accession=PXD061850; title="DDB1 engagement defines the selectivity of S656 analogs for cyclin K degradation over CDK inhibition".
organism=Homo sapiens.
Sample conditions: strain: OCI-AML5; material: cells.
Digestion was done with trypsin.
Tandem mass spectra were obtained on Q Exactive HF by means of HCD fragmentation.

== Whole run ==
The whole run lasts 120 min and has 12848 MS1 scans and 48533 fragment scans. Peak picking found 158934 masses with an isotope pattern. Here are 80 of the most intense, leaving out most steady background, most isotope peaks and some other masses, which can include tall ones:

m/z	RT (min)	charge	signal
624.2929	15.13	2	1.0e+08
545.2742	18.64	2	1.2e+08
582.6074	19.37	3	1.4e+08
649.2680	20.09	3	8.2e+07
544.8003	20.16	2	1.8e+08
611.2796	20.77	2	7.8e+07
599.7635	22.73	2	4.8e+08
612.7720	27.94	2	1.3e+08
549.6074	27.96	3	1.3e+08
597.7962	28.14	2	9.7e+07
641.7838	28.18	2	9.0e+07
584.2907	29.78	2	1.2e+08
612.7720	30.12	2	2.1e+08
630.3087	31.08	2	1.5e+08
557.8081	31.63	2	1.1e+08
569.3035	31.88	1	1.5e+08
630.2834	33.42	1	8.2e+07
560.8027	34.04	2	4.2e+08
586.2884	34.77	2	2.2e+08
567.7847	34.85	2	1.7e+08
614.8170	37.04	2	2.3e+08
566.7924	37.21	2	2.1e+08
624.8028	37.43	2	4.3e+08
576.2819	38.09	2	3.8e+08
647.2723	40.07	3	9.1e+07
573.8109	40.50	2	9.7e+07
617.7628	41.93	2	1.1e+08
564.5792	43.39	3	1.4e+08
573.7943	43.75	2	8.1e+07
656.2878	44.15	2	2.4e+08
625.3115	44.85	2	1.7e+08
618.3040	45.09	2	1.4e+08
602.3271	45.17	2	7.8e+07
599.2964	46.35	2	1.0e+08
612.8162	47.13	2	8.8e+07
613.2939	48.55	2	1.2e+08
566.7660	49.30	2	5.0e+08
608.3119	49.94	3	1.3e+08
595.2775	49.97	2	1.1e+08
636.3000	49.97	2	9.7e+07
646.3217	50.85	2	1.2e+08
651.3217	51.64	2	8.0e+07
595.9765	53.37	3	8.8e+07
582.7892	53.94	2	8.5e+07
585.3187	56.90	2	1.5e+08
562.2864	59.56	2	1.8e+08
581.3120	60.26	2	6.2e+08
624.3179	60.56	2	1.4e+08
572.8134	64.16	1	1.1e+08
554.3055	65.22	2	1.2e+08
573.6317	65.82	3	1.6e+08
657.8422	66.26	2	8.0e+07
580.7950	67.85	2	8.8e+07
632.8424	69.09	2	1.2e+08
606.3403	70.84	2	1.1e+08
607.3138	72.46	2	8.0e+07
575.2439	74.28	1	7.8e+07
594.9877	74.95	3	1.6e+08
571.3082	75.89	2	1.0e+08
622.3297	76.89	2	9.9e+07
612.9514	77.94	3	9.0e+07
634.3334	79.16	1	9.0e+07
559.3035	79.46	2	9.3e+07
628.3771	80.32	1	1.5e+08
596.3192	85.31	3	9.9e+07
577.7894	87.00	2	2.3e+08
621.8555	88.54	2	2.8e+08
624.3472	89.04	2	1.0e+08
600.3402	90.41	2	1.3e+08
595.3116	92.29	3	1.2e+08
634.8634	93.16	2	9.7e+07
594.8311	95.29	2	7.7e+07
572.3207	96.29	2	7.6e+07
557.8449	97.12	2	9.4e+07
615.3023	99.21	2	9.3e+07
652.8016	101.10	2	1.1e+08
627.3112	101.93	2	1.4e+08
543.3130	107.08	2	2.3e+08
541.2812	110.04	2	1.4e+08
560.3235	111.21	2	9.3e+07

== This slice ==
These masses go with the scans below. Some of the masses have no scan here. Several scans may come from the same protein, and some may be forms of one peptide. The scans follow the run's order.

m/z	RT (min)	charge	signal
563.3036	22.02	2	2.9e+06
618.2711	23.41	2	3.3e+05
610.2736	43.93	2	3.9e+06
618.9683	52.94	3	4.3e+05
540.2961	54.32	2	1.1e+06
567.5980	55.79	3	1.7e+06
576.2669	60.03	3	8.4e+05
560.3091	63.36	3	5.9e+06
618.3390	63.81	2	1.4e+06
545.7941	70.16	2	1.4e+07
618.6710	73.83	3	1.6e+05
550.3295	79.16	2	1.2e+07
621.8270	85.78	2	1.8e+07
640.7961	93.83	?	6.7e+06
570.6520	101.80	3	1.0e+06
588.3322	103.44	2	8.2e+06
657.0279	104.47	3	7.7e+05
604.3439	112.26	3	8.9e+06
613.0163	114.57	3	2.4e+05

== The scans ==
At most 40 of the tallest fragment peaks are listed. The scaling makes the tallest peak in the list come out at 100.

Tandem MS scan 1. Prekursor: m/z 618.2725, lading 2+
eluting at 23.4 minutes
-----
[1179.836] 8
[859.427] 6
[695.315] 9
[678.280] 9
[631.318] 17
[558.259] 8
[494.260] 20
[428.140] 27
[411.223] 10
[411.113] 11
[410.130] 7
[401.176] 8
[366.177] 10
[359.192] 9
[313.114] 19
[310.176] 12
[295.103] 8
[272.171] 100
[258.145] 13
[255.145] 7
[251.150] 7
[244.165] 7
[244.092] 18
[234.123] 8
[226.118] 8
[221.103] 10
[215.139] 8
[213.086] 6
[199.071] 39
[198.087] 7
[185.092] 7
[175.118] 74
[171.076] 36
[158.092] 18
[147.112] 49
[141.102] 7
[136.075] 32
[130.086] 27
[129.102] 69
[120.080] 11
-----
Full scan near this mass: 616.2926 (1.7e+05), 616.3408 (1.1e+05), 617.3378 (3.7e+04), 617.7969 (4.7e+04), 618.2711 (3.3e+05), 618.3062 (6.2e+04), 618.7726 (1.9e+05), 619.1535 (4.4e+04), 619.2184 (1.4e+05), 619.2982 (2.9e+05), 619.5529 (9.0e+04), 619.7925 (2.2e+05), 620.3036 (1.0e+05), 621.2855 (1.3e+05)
Fragment matches: 147.112 -> y1 +K; 310.176 -> y2 +Y; 411.223 -> y3 +T; 558.259 -> y4 +M[Oxidation]; 695.315 -> y5 +H; 199.071 -> b2 +[Delta:H(2)C(2)]-DG; 313.114 -> b3 +N; 428.140 -> b4 +D; 678.280 -> b6 +LH; 129.102 -> y1-H2O; 130.086 -> y1-NH3; 494.260 -> y4-CH4SO; 631.318 -> y5-CH4SO; 859.427 -> y7-CH4SO; 295.103 -> b3-H2O; 410.130 -> b4-H2O; 411.113 -> b4-NH3; 171.076 -> a2; 366.177 -> int. DLH; 136.075 -> imm Y
Proposed sequence: [Delta:H(2)C(2)]-DGNDLHM[Oxidation]TYK
Match confidence: likely, 80%
Protein: DnaJ homolog subfamily A member 2 (DNAJA2, O60884), if the peptide is right

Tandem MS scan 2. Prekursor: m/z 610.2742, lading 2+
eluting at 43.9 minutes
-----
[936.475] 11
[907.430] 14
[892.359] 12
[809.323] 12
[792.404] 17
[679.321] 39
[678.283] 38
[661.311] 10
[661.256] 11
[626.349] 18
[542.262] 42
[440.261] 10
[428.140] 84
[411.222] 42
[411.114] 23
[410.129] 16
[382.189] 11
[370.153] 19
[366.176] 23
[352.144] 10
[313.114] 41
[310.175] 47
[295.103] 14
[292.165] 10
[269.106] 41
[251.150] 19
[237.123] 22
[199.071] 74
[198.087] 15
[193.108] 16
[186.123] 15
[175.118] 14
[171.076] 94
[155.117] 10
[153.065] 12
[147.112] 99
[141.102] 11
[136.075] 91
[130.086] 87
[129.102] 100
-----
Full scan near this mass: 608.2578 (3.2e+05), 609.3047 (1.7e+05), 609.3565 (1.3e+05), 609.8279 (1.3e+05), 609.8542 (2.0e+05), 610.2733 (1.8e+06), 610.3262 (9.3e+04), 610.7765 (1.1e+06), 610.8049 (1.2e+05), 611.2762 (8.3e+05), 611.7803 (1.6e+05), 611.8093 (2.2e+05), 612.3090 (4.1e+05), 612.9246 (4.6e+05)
Fragment matches: 147.112 -> y1 +K; 310.175 -> y2 +Y; 411.222 -> y3 +T; 542.262 -> y4 +M; 679.321 -> y5 +H; 792.404 -> y6 +L; 907.430 -> y7 +D; 199.071 -> b2 +[Delta:H(2)C(2)]-DG; 313.114 -> b3 +N; 428.140 -> b4 +D; 678.283 -> b6 +LH; 809.323 -> b7 +M; 129.102 -> y1-H2O; 130.086 -> y1-NH3; 292.165 -> y2-H2O; 661.311 -> y5-H2O; 295.103 -> b3-H2O; 410.129 -> b4-H2O; 411.114 -> b4-NH3; 661.256 -> b6-NH3; 892.359 -> b8-H2O; 171.076 -> a2; 251.150 -> int. LH; 269.106 -> int. HM; 352.144 -> int. HMT-H2O; 366.176 -> int. DLH; 370.153 -> int. HMT; 382.189 -> int. LHM; 136.075 -> imm Y
Proposed sequence: [Delta:H(2)C(2)]-DGNDLHMTYK
Match confidence: very likely, 85%
Protein: DnaJ homolog subfamily A member 2 (DNAJA2, O60884)

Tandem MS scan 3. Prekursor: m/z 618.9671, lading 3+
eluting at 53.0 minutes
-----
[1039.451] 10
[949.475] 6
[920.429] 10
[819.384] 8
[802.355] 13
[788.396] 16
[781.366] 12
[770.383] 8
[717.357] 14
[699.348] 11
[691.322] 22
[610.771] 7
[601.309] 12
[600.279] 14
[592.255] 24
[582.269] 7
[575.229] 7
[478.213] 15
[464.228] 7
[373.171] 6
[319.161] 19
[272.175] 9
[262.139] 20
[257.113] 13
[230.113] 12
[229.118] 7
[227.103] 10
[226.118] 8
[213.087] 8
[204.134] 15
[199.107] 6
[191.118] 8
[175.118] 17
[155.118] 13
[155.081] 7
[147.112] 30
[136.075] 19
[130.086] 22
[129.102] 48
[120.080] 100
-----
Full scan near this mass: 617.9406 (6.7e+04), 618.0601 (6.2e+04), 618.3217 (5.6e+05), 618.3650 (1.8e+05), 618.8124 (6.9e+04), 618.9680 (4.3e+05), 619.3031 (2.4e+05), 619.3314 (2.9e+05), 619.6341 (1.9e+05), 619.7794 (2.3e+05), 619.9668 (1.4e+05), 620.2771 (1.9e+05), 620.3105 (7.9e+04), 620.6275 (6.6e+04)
Fragment matches: 147.112 -> y1 +K; 262.139 -> y2 +D; 478.213 -> y4 +SE; 592.255 -> y5 +N; 691.322 -> y6 +V; 819.384 -> y7 +Q; 920.429 -> y8 +T; 155.118 -> b1 +[Delta:H(2)C(2)]-K; 717.357 -> b6; 788.396 -> b7 +A; 129.102 -> y1-H2O; 130.086 -> y1-NH3; 373.171 -> y3-H2O; 575.229 -> y5-NH3; 802.355 -> y7-NH3; 600.279 -> b5-H2O; 699.348 -> b6-H2O; 770.383 -> b7-H2O; 230.113 -> int. TQ; 120.080 -> imm F
Proposed sequence: [Delta:H(2)C(2)]-KTC[Carbamidomethyl]TTVAFTQVNSEDK
Match confidence: very likely, 90%
Protein: Large ribosomal subunit protein eL8 (RPL7A, P62424)

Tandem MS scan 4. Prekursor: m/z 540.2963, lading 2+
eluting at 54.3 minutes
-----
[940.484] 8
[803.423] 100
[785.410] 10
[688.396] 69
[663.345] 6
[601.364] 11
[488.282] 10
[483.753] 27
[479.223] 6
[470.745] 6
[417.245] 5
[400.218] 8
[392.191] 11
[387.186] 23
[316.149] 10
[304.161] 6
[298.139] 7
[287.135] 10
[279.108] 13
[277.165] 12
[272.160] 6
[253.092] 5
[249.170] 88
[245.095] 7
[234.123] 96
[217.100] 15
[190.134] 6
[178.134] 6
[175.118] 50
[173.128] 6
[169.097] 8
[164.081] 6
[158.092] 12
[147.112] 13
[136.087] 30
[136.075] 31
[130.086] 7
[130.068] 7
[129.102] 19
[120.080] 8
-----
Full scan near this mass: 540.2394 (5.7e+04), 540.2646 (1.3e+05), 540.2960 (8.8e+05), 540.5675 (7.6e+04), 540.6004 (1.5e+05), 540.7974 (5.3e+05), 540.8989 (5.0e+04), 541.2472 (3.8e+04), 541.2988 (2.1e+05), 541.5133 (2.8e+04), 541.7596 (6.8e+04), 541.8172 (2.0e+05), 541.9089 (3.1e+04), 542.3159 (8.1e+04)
Fragment matches: 175.118 -> y1 +R; 304.161 -> y2 +E; 417.245 -> y3 +I; 488.282 -> y4 +A; 601.364 -> y5 +L; 688.396 -> y6 +S; 803.423 -> y7 +D; 940.484 -> y8 +H; 470.745 -> y8²⁺; 277.165 -> b2 +[Delta:H(2)C(2)]-LH; 392.191 -> b3 +D; 479.223 -> b4 +S; 663.345 -> b6 +LA; 158.092 -> y1-NH3; 287.135 -> y2-NH3; 400.218 -> y3-NH3; 785.410 -> y7-H2O; 249.170 -> a2; 253.092 -> int. HD; 272.160 -> int. SLA; 298.139 -> int. DSL-H2O; 316.149 -> int. DSL; 387.186 -> int. DSLA
Proposed sequence: [Delta:H(2)C(2)]-LHDSLAIER
Match confidence: very likely, 90%
Protein: Signal peptidase complex subunit 2 (SPCS2, Q15005)

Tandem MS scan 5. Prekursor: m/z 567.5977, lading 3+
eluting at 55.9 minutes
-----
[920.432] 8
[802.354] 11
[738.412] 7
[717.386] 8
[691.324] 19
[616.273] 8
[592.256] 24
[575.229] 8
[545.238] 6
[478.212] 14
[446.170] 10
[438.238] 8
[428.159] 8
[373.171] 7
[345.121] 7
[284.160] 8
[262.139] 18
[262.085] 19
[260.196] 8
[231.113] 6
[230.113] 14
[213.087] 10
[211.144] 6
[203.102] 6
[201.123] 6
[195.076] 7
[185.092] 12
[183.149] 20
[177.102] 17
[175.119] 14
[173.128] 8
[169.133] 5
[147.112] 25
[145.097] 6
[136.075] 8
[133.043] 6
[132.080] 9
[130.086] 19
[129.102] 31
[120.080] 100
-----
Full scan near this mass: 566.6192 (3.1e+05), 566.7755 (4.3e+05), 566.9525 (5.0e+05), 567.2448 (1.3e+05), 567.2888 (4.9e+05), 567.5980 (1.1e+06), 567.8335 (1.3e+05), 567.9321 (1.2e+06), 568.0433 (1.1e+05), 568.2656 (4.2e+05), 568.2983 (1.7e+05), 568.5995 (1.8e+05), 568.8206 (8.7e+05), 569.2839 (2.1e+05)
Relative to scan 3, the neutral mass is about 154.11 Da lighter. The peaks in common include scan 3's y1, y2, y4, y5, y6 and y8.
Fragment matches: 147.112 -> y1 +K; 262.139 -> y2 +D; 478.212 -> y4 +SE; 592.256 -> y5 +N; 691.324 -> y6 +V; 920.432 -> y8 +TQ; 262.085 -> b2 +TC[Carbamidomethyl]; 129.102 -> y1-H2O; 130.086 -> y1-NH3; 373.171 -> y3-H2O; 575.229 -> y5-NH3; 802.354 -> y7-NH3; 345.121 -> b3-H2O; 446.170 -> b4-H2O; 545.238 -> b5-H2O; 616.273 -> b6-H2O; 173.128 -> int. TV-CO; 185.092 -> int. TT-H2O; 201.123 -> int. TV; 203.102 -> int. TT; 230.113 -> int. TQ; 120.080 -> imm F; 133.043 -> imm C(cam)
Proposed sequence: TC[Carbamidomethyl]TTVAFTQVNSEDK
Match confidence: near certain, 99%
Protein: Large ribosomal subunit protein eL8 (RPL7A, P62424)

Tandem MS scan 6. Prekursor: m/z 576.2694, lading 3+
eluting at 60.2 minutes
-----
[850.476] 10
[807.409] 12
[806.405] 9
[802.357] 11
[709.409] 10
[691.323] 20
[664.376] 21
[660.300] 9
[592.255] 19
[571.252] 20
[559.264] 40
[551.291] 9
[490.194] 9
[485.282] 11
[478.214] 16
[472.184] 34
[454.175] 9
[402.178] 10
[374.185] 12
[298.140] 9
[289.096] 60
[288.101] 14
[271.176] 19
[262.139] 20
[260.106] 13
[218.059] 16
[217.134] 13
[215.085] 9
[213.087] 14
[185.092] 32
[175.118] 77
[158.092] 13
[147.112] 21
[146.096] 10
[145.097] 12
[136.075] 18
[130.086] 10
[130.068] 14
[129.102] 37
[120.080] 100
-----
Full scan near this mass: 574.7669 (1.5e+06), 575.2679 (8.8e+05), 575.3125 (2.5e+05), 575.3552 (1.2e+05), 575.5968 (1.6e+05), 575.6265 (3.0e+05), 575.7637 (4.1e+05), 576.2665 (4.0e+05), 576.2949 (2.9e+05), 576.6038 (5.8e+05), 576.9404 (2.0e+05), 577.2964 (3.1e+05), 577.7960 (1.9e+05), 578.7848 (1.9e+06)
Relative to scan 5, the neutral mass is about 26.02 Da heavier. The peaks in common include that scan's y1, y2, y4, y5 and y6. Moved by the same mass: that scan's b2 to 288.101.
Fragment matches: 147.112 -> y1 +K; 262.139 -> y2 +D; 478.214 -> y4 +SE; 592.255 -> y5 +N; 691.323 -> y6 +V; 288.101 -> b2 +[Delta:H(2)C(2)]-TC[Carbamidomethyl]; 490.194 -> b4 +TT; 660.300 -> b6 +VA; 129.102 -> y1-H2O; 130.086 -> y1-NH3; 802.357 -> y7-NH3; 472.184 -> b4-H2O; 571.252 -> b5-H2O; 260.106 -> a2; 120.080 -> imm F
Proposed sequence: [Delta:H(2)C(2)]-TC[Carbamidomethyl]TTVAFTQVNSEDK
Match confidence: very likely, 85%
Protein: Large ribosomal subunit protein eL8 (RPL7A, P62424)

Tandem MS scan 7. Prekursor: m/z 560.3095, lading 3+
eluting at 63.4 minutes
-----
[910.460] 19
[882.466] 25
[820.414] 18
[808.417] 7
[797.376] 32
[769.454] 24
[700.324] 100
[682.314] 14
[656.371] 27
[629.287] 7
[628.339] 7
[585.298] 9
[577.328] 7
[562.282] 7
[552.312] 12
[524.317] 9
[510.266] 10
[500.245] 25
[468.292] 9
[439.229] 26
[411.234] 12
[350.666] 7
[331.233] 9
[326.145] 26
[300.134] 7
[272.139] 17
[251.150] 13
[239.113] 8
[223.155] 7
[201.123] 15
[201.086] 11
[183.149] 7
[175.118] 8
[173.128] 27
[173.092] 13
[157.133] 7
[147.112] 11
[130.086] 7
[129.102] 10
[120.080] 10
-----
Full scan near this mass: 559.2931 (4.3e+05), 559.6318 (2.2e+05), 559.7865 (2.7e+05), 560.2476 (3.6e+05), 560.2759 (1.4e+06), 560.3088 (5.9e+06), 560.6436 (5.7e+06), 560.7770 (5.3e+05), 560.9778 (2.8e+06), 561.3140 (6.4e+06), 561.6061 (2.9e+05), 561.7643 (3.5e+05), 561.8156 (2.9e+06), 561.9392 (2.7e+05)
Fragment matches: 147.112 -> y1 +K; 331.233 -> y3 +LA; 468.292 -> y4 +H; 656.371 -> y6 +ST; 769.454 -> y7 +I; 201.086 -> b2 +AE; 585.298 -> b5 +LRD; 700.324 -> b6 +D; 350.666 -> b6²⁺; 797.376 -> b7 +P; 910.460 -> b8 +I; 129.102 -> y1-H2O; 130.086 -> y1-NH3; 201.123 -> y2-NH3; 552.312 -> y5-NH3; 682.314 -> b6-H2O; 173.092 -> a2; 882.466 -> a8; 223.155 -> int. HL-CO; 239.113 -> int. TH; 251.150 -> int. HL; 326.145 -> int. STH; 439.229 -> int. ISTH; 500.245 -> int. LRDD
Proposed sequence: AELRDDPIISTHLAK
Match confidence: near certain, 99%
Protein: 26S proteasome non-ATPase regulatory subunit 11 (PSMD11, O00231)

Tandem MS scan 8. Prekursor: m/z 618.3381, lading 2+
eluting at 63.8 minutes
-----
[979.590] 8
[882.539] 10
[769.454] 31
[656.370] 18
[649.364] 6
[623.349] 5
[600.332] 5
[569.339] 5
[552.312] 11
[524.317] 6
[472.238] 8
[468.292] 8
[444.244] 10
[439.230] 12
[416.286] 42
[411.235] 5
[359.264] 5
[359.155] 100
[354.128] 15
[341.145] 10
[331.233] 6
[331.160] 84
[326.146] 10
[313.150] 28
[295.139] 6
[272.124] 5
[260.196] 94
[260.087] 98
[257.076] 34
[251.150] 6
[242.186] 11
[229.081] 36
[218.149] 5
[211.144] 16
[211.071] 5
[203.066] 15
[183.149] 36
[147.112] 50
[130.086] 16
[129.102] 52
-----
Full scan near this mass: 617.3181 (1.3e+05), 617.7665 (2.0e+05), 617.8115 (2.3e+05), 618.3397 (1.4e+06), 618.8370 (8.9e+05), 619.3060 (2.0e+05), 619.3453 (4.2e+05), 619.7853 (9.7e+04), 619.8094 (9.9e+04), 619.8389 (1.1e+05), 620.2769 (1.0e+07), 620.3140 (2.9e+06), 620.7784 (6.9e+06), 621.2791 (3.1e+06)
Compared with scan 7, the neutral mass is about 443.25 Da lighter. The peaks in common include scan 7's y1, y3, y4, y6 and y7. Moved by the same mass: scan 7's b6 to 257.076 (b2 here), b7 to 354.128 (b3 here).
Fragment matches: 147.112 -> y1 +K; 218.149 -> y2 +A; 331.233 -> y3 +L; 468.292 -> y4 +H; 569.339 -> y5 +T; 656.370 -> y6 +S; 769.454 -> y7 +I; 882.539 -> y8 +I; 979.590 -> y9 +P; 257.076 -> b2 +[Delta:H(2)C(2)]-DD; 354.128 -> b3 +P; 129.102 -> y1-H2O; 130.086 -> y1-NH3; 552.312 -> y5-NH3; 229.081 -> a2; 326.146 -> int. STH; 439.230 -> int. ISTH; 649.364 -> int. PIISTH
Proposed sequence: [Delta:H(2)C(2)]-DDPIISTHLAK
Match confidence: likely, 75%
Protein: 26S proteasome non-ATPase regulatory subunit 11 (PSMD11, O00231), if the peptide is right

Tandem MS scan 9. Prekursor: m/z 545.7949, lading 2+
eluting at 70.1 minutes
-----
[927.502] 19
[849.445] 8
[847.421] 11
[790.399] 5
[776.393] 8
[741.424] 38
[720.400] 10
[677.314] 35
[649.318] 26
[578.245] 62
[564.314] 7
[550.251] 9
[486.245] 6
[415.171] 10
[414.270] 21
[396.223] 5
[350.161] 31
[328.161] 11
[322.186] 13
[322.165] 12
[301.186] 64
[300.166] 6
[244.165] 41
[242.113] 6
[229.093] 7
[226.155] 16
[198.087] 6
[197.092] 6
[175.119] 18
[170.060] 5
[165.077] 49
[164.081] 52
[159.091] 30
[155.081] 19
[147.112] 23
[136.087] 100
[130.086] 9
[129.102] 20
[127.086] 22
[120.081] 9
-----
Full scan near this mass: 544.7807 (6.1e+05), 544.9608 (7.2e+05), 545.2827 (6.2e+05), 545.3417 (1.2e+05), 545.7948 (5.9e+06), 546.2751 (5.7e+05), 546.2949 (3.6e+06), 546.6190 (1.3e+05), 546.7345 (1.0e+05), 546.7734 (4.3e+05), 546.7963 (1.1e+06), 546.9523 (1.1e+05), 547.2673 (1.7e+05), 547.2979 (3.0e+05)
Fragment matches: 147.112 -> y1 +K; 244.165 -> y2 +P; 301.186 -> y3 +G; 414.270 -> y4 +L; 741.424 -> y8; 927.502 -> y9 +W; 164.081 -> b1 +[Delta:H(2)C(2)]-H; 350.161 -> b2 +W; 578.245 -> b5 +GGN; 677.314 -> b6 +V; 790.399 -> b7 +L; 847.421 -> b8 +G; 129.102 -> y1-H2O; 130.086 -> y1-NH3; 226.155 -> y2-H2O; 136.087 -> a1; 322.165 -> a2; 550.251 -> a5; 649.318 -> a6; 127.086 -> int. GP-CO; 155.081 -> int. GP; 229.093 -> int. GGN; 328.161 -> int. GGNV; 415.171 -> int. WGGN; 159.091 -> imm W
Proposed sequence: [Delta:H(2)C(2)]-HWGGNVLGPK
Match confidence: very likely, 85%
Protein: Large ribosomal subunit protein eL8 (RPL7A, P62424)

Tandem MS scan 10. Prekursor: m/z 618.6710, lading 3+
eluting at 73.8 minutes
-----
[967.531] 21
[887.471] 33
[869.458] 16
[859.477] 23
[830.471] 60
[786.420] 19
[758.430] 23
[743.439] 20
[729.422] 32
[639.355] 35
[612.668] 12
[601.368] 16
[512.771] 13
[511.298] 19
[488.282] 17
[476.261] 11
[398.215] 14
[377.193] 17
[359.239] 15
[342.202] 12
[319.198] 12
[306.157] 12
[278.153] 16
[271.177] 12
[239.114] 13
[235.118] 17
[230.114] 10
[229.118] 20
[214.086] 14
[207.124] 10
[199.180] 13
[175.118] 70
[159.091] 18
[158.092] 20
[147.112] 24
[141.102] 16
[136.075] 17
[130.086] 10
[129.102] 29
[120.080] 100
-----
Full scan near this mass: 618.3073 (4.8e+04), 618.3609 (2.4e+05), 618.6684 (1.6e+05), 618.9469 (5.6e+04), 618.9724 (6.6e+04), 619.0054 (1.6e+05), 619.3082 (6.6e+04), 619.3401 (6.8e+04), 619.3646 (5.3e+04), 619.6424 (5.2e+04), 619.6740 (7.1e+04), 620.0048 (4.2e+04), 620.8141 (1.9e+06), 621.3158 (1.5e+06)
Fragment matches: 175.118 -> y1 +R; 359.239 -> y3 +AI; 488.282 -> y4 +E; 601.368 -> y5 +I; 729.422 -> y6 +Q; 830.471 -> y7 +T; 967.531 -> y8 +H; 398.215 -> b3 +[Delta:H(2)C(2)]-RNT; 511.298 -> b4 +I; 639.355 -> b5 +Q; 786.420 -> b6 +F; 887.471 -> b7 +T; 512.771 -> b8²⁺ +H; 158.092 -> y1-NH3; 271.177 -> y2-NH3; 869.458 -> b7-H2O; 758.430 -> a6; 859.477 -> a7; 612.668 -> precursor-H2O³⁺; 230.114 -> int. TQ; 239.114 -> int. TH; 120.080 -> imm F
Proposed sequence: [Delta:H(2)C(2)]-RNTIQFTHTQIEAIR
Match confidence: very likely, 85%
Protein: RNA helicase aquarius (AQR, O60306)

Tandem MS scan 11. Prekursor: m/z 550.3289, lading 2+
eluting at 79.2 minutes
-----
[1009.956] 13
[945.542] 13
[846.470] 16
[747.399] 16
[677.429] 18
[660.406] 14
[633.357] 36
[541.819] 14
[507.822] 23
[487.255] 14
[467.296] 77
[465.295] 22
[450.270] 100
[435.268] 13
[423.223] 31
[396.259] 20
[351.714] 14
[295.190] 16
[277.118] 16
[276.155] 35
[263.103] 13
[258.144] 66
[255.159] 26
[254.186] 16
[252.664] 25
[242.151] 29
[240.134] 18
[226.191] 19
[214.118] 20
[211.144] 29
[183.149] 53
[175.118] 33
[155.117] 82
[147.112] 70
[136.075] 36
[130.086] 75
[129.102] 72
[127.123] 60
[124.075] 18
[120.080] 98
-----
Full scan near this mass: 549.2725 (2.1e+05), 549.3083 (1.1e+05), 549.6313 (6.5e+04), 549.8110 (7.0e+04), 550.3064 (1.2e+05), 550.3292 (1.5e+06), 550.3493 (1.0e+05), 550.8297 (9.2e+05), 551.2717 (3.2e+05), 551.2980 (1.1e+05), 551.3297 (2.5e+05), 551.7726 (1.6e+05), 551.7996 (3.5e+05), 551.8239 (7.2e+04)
Fragment matches: 147.112 -> y1 +K; 276.155 -> y2 +E; 423.223 -> y3 +F; 633.357 -> y5 +PL; 747.399 -> y6 +N; 846.470 -> y7 +V; 945.542 -> y8 +V; 155.117 -> b1 +[Delta:H(2)C(2)]-K; 254.186 -> b2 +V; 467.296 -> b4 +VN; 677.429 -> b6 +PL; 129.102 -> y1-H2O; 130.086 -> y1-NH3; 258.144 -> y2-H2O; 450.270 -> b4-NH3; 660.406 -> b6-NH3; 127.123 -> a1; 226.191 -> a2; 541.819 -> precursor-NH3²⁺; 183.149 -> int. PL-CO; 211.144 -> int. PL; 214.118 -> int. VN; 277.118 -> int. FE; 487.255 -> int. PLFE; 120.080 -> imm F
Proposed sequence: [Delta:H(2)C(2)]-KVVNPLFEK
Match confidence: very likely, 90%
Protein: Large ribosomal subunit protein eL8 (RPL7A, P62424)

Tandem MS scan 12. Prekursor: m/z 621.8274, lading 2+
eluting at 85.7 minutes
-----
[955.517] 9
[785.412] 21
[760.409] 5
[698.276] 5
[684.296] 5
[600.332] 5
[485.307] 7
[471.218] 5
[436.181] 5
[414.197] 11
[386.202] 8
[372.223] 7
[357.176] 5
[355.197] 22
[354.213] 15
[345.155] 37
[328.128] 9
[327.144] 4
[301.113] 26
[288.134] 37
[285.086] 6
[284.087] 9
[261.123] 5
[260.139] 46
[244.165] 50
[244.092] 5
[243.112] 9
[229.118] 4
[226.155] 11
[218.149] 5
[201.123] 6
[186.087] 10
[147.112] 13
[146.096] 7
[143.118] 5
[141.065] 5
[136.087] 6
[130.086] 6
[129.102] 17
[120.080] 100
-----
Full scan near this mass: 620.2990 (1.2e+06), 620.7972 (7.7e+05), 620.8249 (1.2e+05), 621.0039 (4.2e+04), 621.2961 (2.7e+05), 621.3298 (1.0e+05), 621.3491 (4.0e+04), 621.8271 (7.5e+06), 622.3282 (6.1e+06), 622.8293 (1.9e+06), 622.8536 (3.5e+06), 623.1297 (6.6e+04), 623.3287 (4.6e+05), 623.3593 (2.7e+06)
Fragment matches: 147.112 -> y1 +K; 244.165 -> y2 +P; 372.223 -> y3 +Q; 485.307 -> y4 +I; 600.332 -> y5 +D; 785.412 -> y7 +GQ; 955.517 -> y9 +GI; 141.065 -> b1 +[Delta:H(2)C(2)]-N; 288.134 -> b2 +F; 345.155 -> b3 +G; 129.102 -> y1-H2O; 130.086 -> y1-NH3; 226.155 -> y2-H2O; 354.213 -> y3-H2O; 355.197 -> y3-NH3; 327.144 -> b3-H2O; 328.128 -> b3-NH3; 260.139 -> a2; 186.087 -> int. GQ; 201.123 -> int. DI-CO; 229.118 -> int. DI; 244.092 -> int. QD; 301.113 -> int. GQD; 357.176 -> int. QDI; 414.197 -> int. IGQD; 120.080 -> imm F
Proposed sequence: [Delta:H(2)C(2)]-NFGIGQDIQPK
Match confidence: very likely, 85%
Protein: Large ribosomal subunit protein eL8 (RPL7A, P62424)

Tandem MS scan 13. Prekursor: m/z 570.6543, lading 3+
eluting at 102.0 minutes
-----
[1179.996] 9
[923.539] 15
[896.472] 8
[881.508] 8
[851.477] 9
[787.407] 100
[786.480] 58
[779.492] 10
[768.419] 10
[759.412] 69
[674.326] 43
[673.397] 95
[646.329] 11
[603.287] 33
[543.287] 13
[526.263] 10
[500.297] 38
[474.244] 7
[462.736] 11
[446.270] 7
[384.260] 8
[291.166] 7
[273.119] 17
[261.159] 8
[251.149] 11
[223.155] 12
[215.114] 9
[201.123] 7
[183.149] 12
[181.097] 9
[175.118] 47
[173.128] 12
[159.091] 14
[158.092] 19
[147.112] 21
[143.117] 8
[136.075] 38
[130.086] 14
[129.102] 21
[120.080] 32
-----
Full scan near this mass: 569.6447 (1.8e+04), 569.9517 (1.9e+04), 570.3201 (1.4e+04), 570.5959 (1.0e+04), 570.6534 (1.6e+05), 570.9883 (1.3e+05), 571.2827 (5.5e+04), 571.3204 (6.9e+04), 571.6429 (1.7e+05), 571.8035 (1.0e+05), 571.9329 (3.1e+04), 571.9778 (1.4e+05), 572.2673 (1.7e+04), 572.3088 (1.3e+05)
Fragment matches: 175.118 -> y1 +R; 673.397 -> y6; 786.480 -> y7 +L; 923.539 -> y8 +H; 474.244 -> b3 +[Delta:H(2)C(2)]-RYQ; 603.287 -> b4 +E; 674.326 -> b5 +A; 787.407 -> b6 +L; 462.736 -> b7²⁺ +H; 768.419 -> b13²⁺; 158.092 -> y1-NH3; 384.260 -> y3-NH3; 646.329 -> b11-H2O²⁺; 759.412 -> b13-H2O²⁺; 223.155 -> int. LH-CO; 251.149 -> int. LH; 273.119 -> int. GSQ; 136.075 -> imm Y
Proposed sequence: [Delta:H(2)C(2)]-RYQEALHLGSQLLR
Match confidence: likely, 80%
Protein: 26S proteasome non-ATPase regulatory subunit 11 (PSMD11, O00231), if the peptide is right

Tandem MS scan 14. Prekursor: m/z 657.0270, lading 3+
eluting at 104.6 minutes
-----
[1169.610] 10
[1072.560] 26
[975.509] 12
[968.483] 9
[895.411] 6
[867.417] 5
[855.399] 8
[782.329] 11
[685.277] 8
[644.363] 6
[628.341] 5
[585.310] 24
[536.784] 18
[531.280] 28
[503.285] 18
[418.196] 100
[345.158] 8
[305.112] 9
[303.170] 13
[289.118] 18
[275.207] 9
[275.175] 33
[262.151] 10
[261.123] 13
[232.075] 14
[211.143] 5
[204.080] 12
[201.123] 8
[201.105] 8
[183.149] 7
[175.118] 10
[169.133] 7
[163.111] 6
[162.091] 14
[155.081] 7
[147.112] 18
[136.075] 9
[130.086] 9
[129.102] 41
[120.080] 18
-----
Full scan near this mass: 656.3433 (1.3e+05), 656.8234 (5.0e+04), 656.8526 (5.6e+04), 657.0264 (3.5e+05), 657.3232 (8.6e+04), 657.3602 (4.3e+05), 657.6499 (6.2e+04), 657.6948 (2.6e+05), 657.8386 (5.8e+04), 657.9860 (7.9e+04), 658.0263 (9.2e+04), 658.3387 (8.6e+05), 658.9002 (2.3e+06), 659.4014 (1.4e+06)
Fragment matches: 147.112 -> y1 +K; 275.207 -> y2 +K; 975.509 -> y9; 1072.560 -> y10 +P; 536.784 -> y10²⁺; 1169.610 -> y11 +P; 585.310 -> y11²⁺; 303.170 -> b2 +[Delta:H(2)C(2)]-LY; 418.196 -> b3 +D; 531.280 -> b4 +I; 644.363 -> b5 +L; 129.102 -> y1-H2O; 130.086 -> y1-NH3; 275.175 -> a2; 503.285 -> a4; 155.081 -> int. PG; 136.075 -> imm Y
Proposed sequence: [Delta:H(2)C(2)]-LYDILGVPPGASENELKK
Match confidence: very likely, 90%
Protein: DnaJ homolog subfamily A member 2 (DNAJA2, O60884)

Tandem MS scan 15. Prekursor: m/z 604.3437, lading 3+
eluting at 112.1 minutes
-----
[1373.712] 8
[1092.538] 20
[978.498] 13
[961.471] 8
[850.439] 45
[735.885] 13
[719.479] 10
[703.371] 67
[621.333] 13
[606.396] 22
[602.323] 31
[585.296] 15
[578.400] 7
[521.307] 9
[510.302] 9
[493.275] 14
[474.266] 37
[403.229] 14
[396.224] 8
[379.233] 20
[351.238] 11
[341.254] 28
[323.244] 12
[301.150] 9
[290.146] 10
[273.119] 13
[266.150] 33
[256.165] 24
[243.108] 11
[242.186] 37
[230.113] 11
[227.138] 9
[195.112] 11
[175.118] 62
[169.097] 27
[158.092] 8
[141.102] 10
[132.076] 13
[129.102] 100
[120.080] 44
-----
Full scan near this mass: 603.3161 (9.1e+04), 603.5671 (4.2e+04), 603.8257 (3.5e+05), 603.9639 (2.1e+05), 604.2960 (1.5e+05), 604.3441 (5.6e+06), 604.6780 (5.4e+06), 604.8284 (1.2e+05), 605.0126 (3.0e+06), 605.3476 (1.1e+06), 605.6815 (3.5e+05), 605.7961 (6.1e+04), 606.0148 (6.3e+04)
Fragment matches: 175.118 -> y1 +R; 290.146 -> y2 +D; 403.229 -> y3 +L; 474.266 -> y4 +A; 602.323 -> y5 +Q; 703.371 -> y6 +T; 850.439 -> y7 +F; 978.498 -> y8 +Q; 1092.538 -> y9 +N; 1373.712 -> y12 +PAI; 735.885 -> y13²⁺ +P; 242.186 -> b2 +LK; 341.254 -> b3 +V; 606.396 -> b6 +PPA; 719.479 -> b7 +I; 158.092 -> y1-NH3; 273.119 -> y2-NH3; 585.296 -> y5-NH3; 961.471 -> y8-NH3; 323.244 -> b3-H2O; 351.238 -> b7-H2O²⁺; 578.400 -> a6; 141.102 -> int. PA-CO; 169.097 -> int. PA; 195.112 -> int. PP; 230.113 -> int. TQ; 243.108 -> int. NQ; 266.150 -> int. PPA; 301.150 -> int. TQA; 379.233 -> int. PPAI; 396.224 -> int. PAIN; 493.275 -> int. PPAIN; 621.333 -> int. PPAINQ; 120.080 -> imm F
Proposed sequence: LKVPPAINQFTQALDR
Match confidence: near certain, 99%
Protein: Large ribosomal subunit protein eL8 (RPL7A, P62424)

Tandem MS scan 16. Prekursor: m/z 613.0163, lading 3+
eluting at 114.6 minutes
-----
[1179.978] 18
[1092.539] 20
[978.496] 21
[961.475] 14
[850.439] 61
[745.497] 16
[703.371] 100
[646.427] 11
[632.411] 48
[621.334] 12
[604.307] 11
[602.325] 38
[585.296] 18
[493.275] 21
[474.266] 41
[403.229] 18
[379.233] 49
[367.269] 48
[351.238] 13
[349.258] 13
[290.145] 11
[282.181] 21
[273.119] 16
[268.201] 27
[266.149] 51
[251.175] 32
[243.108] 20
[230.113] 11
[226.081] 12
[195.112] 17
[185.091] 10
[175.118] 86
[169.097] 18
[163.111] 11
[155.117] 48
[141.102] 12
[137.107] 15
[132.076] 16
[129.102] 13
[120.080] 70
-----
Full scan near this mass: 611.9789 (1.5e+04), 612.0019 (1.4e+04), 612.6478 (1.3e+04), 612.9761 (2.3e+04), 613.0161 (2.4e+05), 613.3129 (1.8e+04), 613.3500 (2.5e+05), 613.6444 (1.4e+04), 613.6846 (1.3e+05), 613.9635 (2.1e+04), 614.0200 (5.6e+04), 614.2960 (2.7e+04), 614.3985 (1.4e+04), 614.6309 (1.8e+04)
Relative to scan 15, the neutral mass is about 26.02 Da heavier. Shared peaks include that scan's y2, y3, y4, y5, y6, y7, y8 and y9. Shifted by that mass: that scan's b2 to 268.201, b3 to 367.269, b6 to 632.411, b7 to 745.497.
Fragment matches: 175.118 -> y1 +R; 290.145 -> y2 +D; 403.229 -> y3 +L; 474.266 -> y4 +A; 602.325 -> y5 +Q; 703.371 -> y6 +T; 850.439 -> y7 +F; 978.496 -> y8 +Q; 1092.539 -> y9 +N; 268.201 -> b2 +[Delta:H(2)C(2)]-LK; 367.269 -> b3 +V; 632.411 -> b6 +PPA; 745.497 -> b7 +I; 273.119 -> y2-NH3; 585.296 -> y5-NH3; 961.475 -> y8-NH3; 251.175 -> b2-NH3; 349.258 -> b3-H2O; 141.102 -> int. PA-CO; 169.097 -> int. PA; 195.112 -> int. PP; 230.113 -> int. TQ; 243.108 -> int. NQ; 266.149 -> int. PPA; 282.181 -> int. PAI; 379.233 -> int. PPAI; 493.275 -> int. PPAIN; 621.334 -> int. PPAINQ; 120.080 -> imm F
Proposed sequence: [Delta:H(2)C(2)]-LKVPPAINQFTQALDR
Match confidence: very likely, 90%
Protein: Large ribosomal subunit protein eL8 (RPL7A, P62424)

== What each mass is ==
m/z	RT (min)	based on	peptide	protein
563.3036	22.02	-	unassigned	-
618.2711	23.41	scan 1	[Delta:H(2)C(2)]-DGNDLHM[Oxidation]TYK (uncertain)	DNAJA2, if the peptide is right
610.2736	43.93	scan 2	[Delta:H(2)C(2)]-DGNDLHMTYK	DNAJA2
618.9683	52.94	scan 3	[Delta:H(2)C(2)]-KTC[Carbamidomethyl]TTVAFTQVNSEDK	RPL7A
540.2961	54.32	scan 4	[Delta:H(2)C(2)]-LHDSLAIER	SPCS2
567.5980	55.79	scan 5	TC[Carbamidomethyl]TTVAFTQVNSEDK	RPL7A
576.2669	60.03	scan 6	[Delta:H(2)C(2)]-TC[Carbamidomethyl]TTVAFTQVNSEDK	RPL7A
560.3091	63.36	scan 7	AELRDDPIISTHLAK	PSMD11
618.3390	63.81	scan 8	[Delta:H(2)C(2)]-DDPIISTHLAK (uncertain)	PSMD11, if the peptide is right
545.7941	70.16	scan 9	[Delta:H(2)C(2)]-HWGGNVLGPK	RPL7A
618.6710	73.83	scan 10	[Delta:H(2)C(2)]-RNTIQFTHTQIEAIR	AQR
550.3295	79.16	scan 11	[Delta:H(2)C(2)]-KVVNPLFEK	RPL7A
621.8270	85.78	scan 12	[Delta:H(2)C(2)]-NFGIGQDIQPK	RPL7A
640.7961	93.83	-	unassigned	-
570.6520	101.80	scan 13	[Delta:H(2)C(2)]-RYQEALHLGSQLLR (uncertain)	PSMD11, if the peptide is right
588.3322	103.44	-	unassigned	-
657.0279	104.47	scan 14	[Delta:H(2)C(2)]-LYDILGVPPGASENELKK	DNAJA2
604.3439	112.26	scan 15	LKVPPAINQFTQALDR	RPL7A
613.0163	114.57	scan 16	[Delta:H(2)C(2)]-LKVPPAINQFTQALDR	RPL7A

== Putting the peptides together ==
- Scans 2 and 14: 2 peptides of DnaJ homolog subfamily A member 2 (DNAJA2, O60884). These scans cover residues 9-26 and 263-272 of its 412 residues. Scan 1 may belong here too.
- Scans 3, 5, 6, 9, 11, 12, 15 and 16: 6 peptides of Large ribosomal subunit protein eL8 (RPL7A, P62424). These scans cover residues 26-34, 38-48, 74-89, 197-212 and 236-245 of its 266 residues.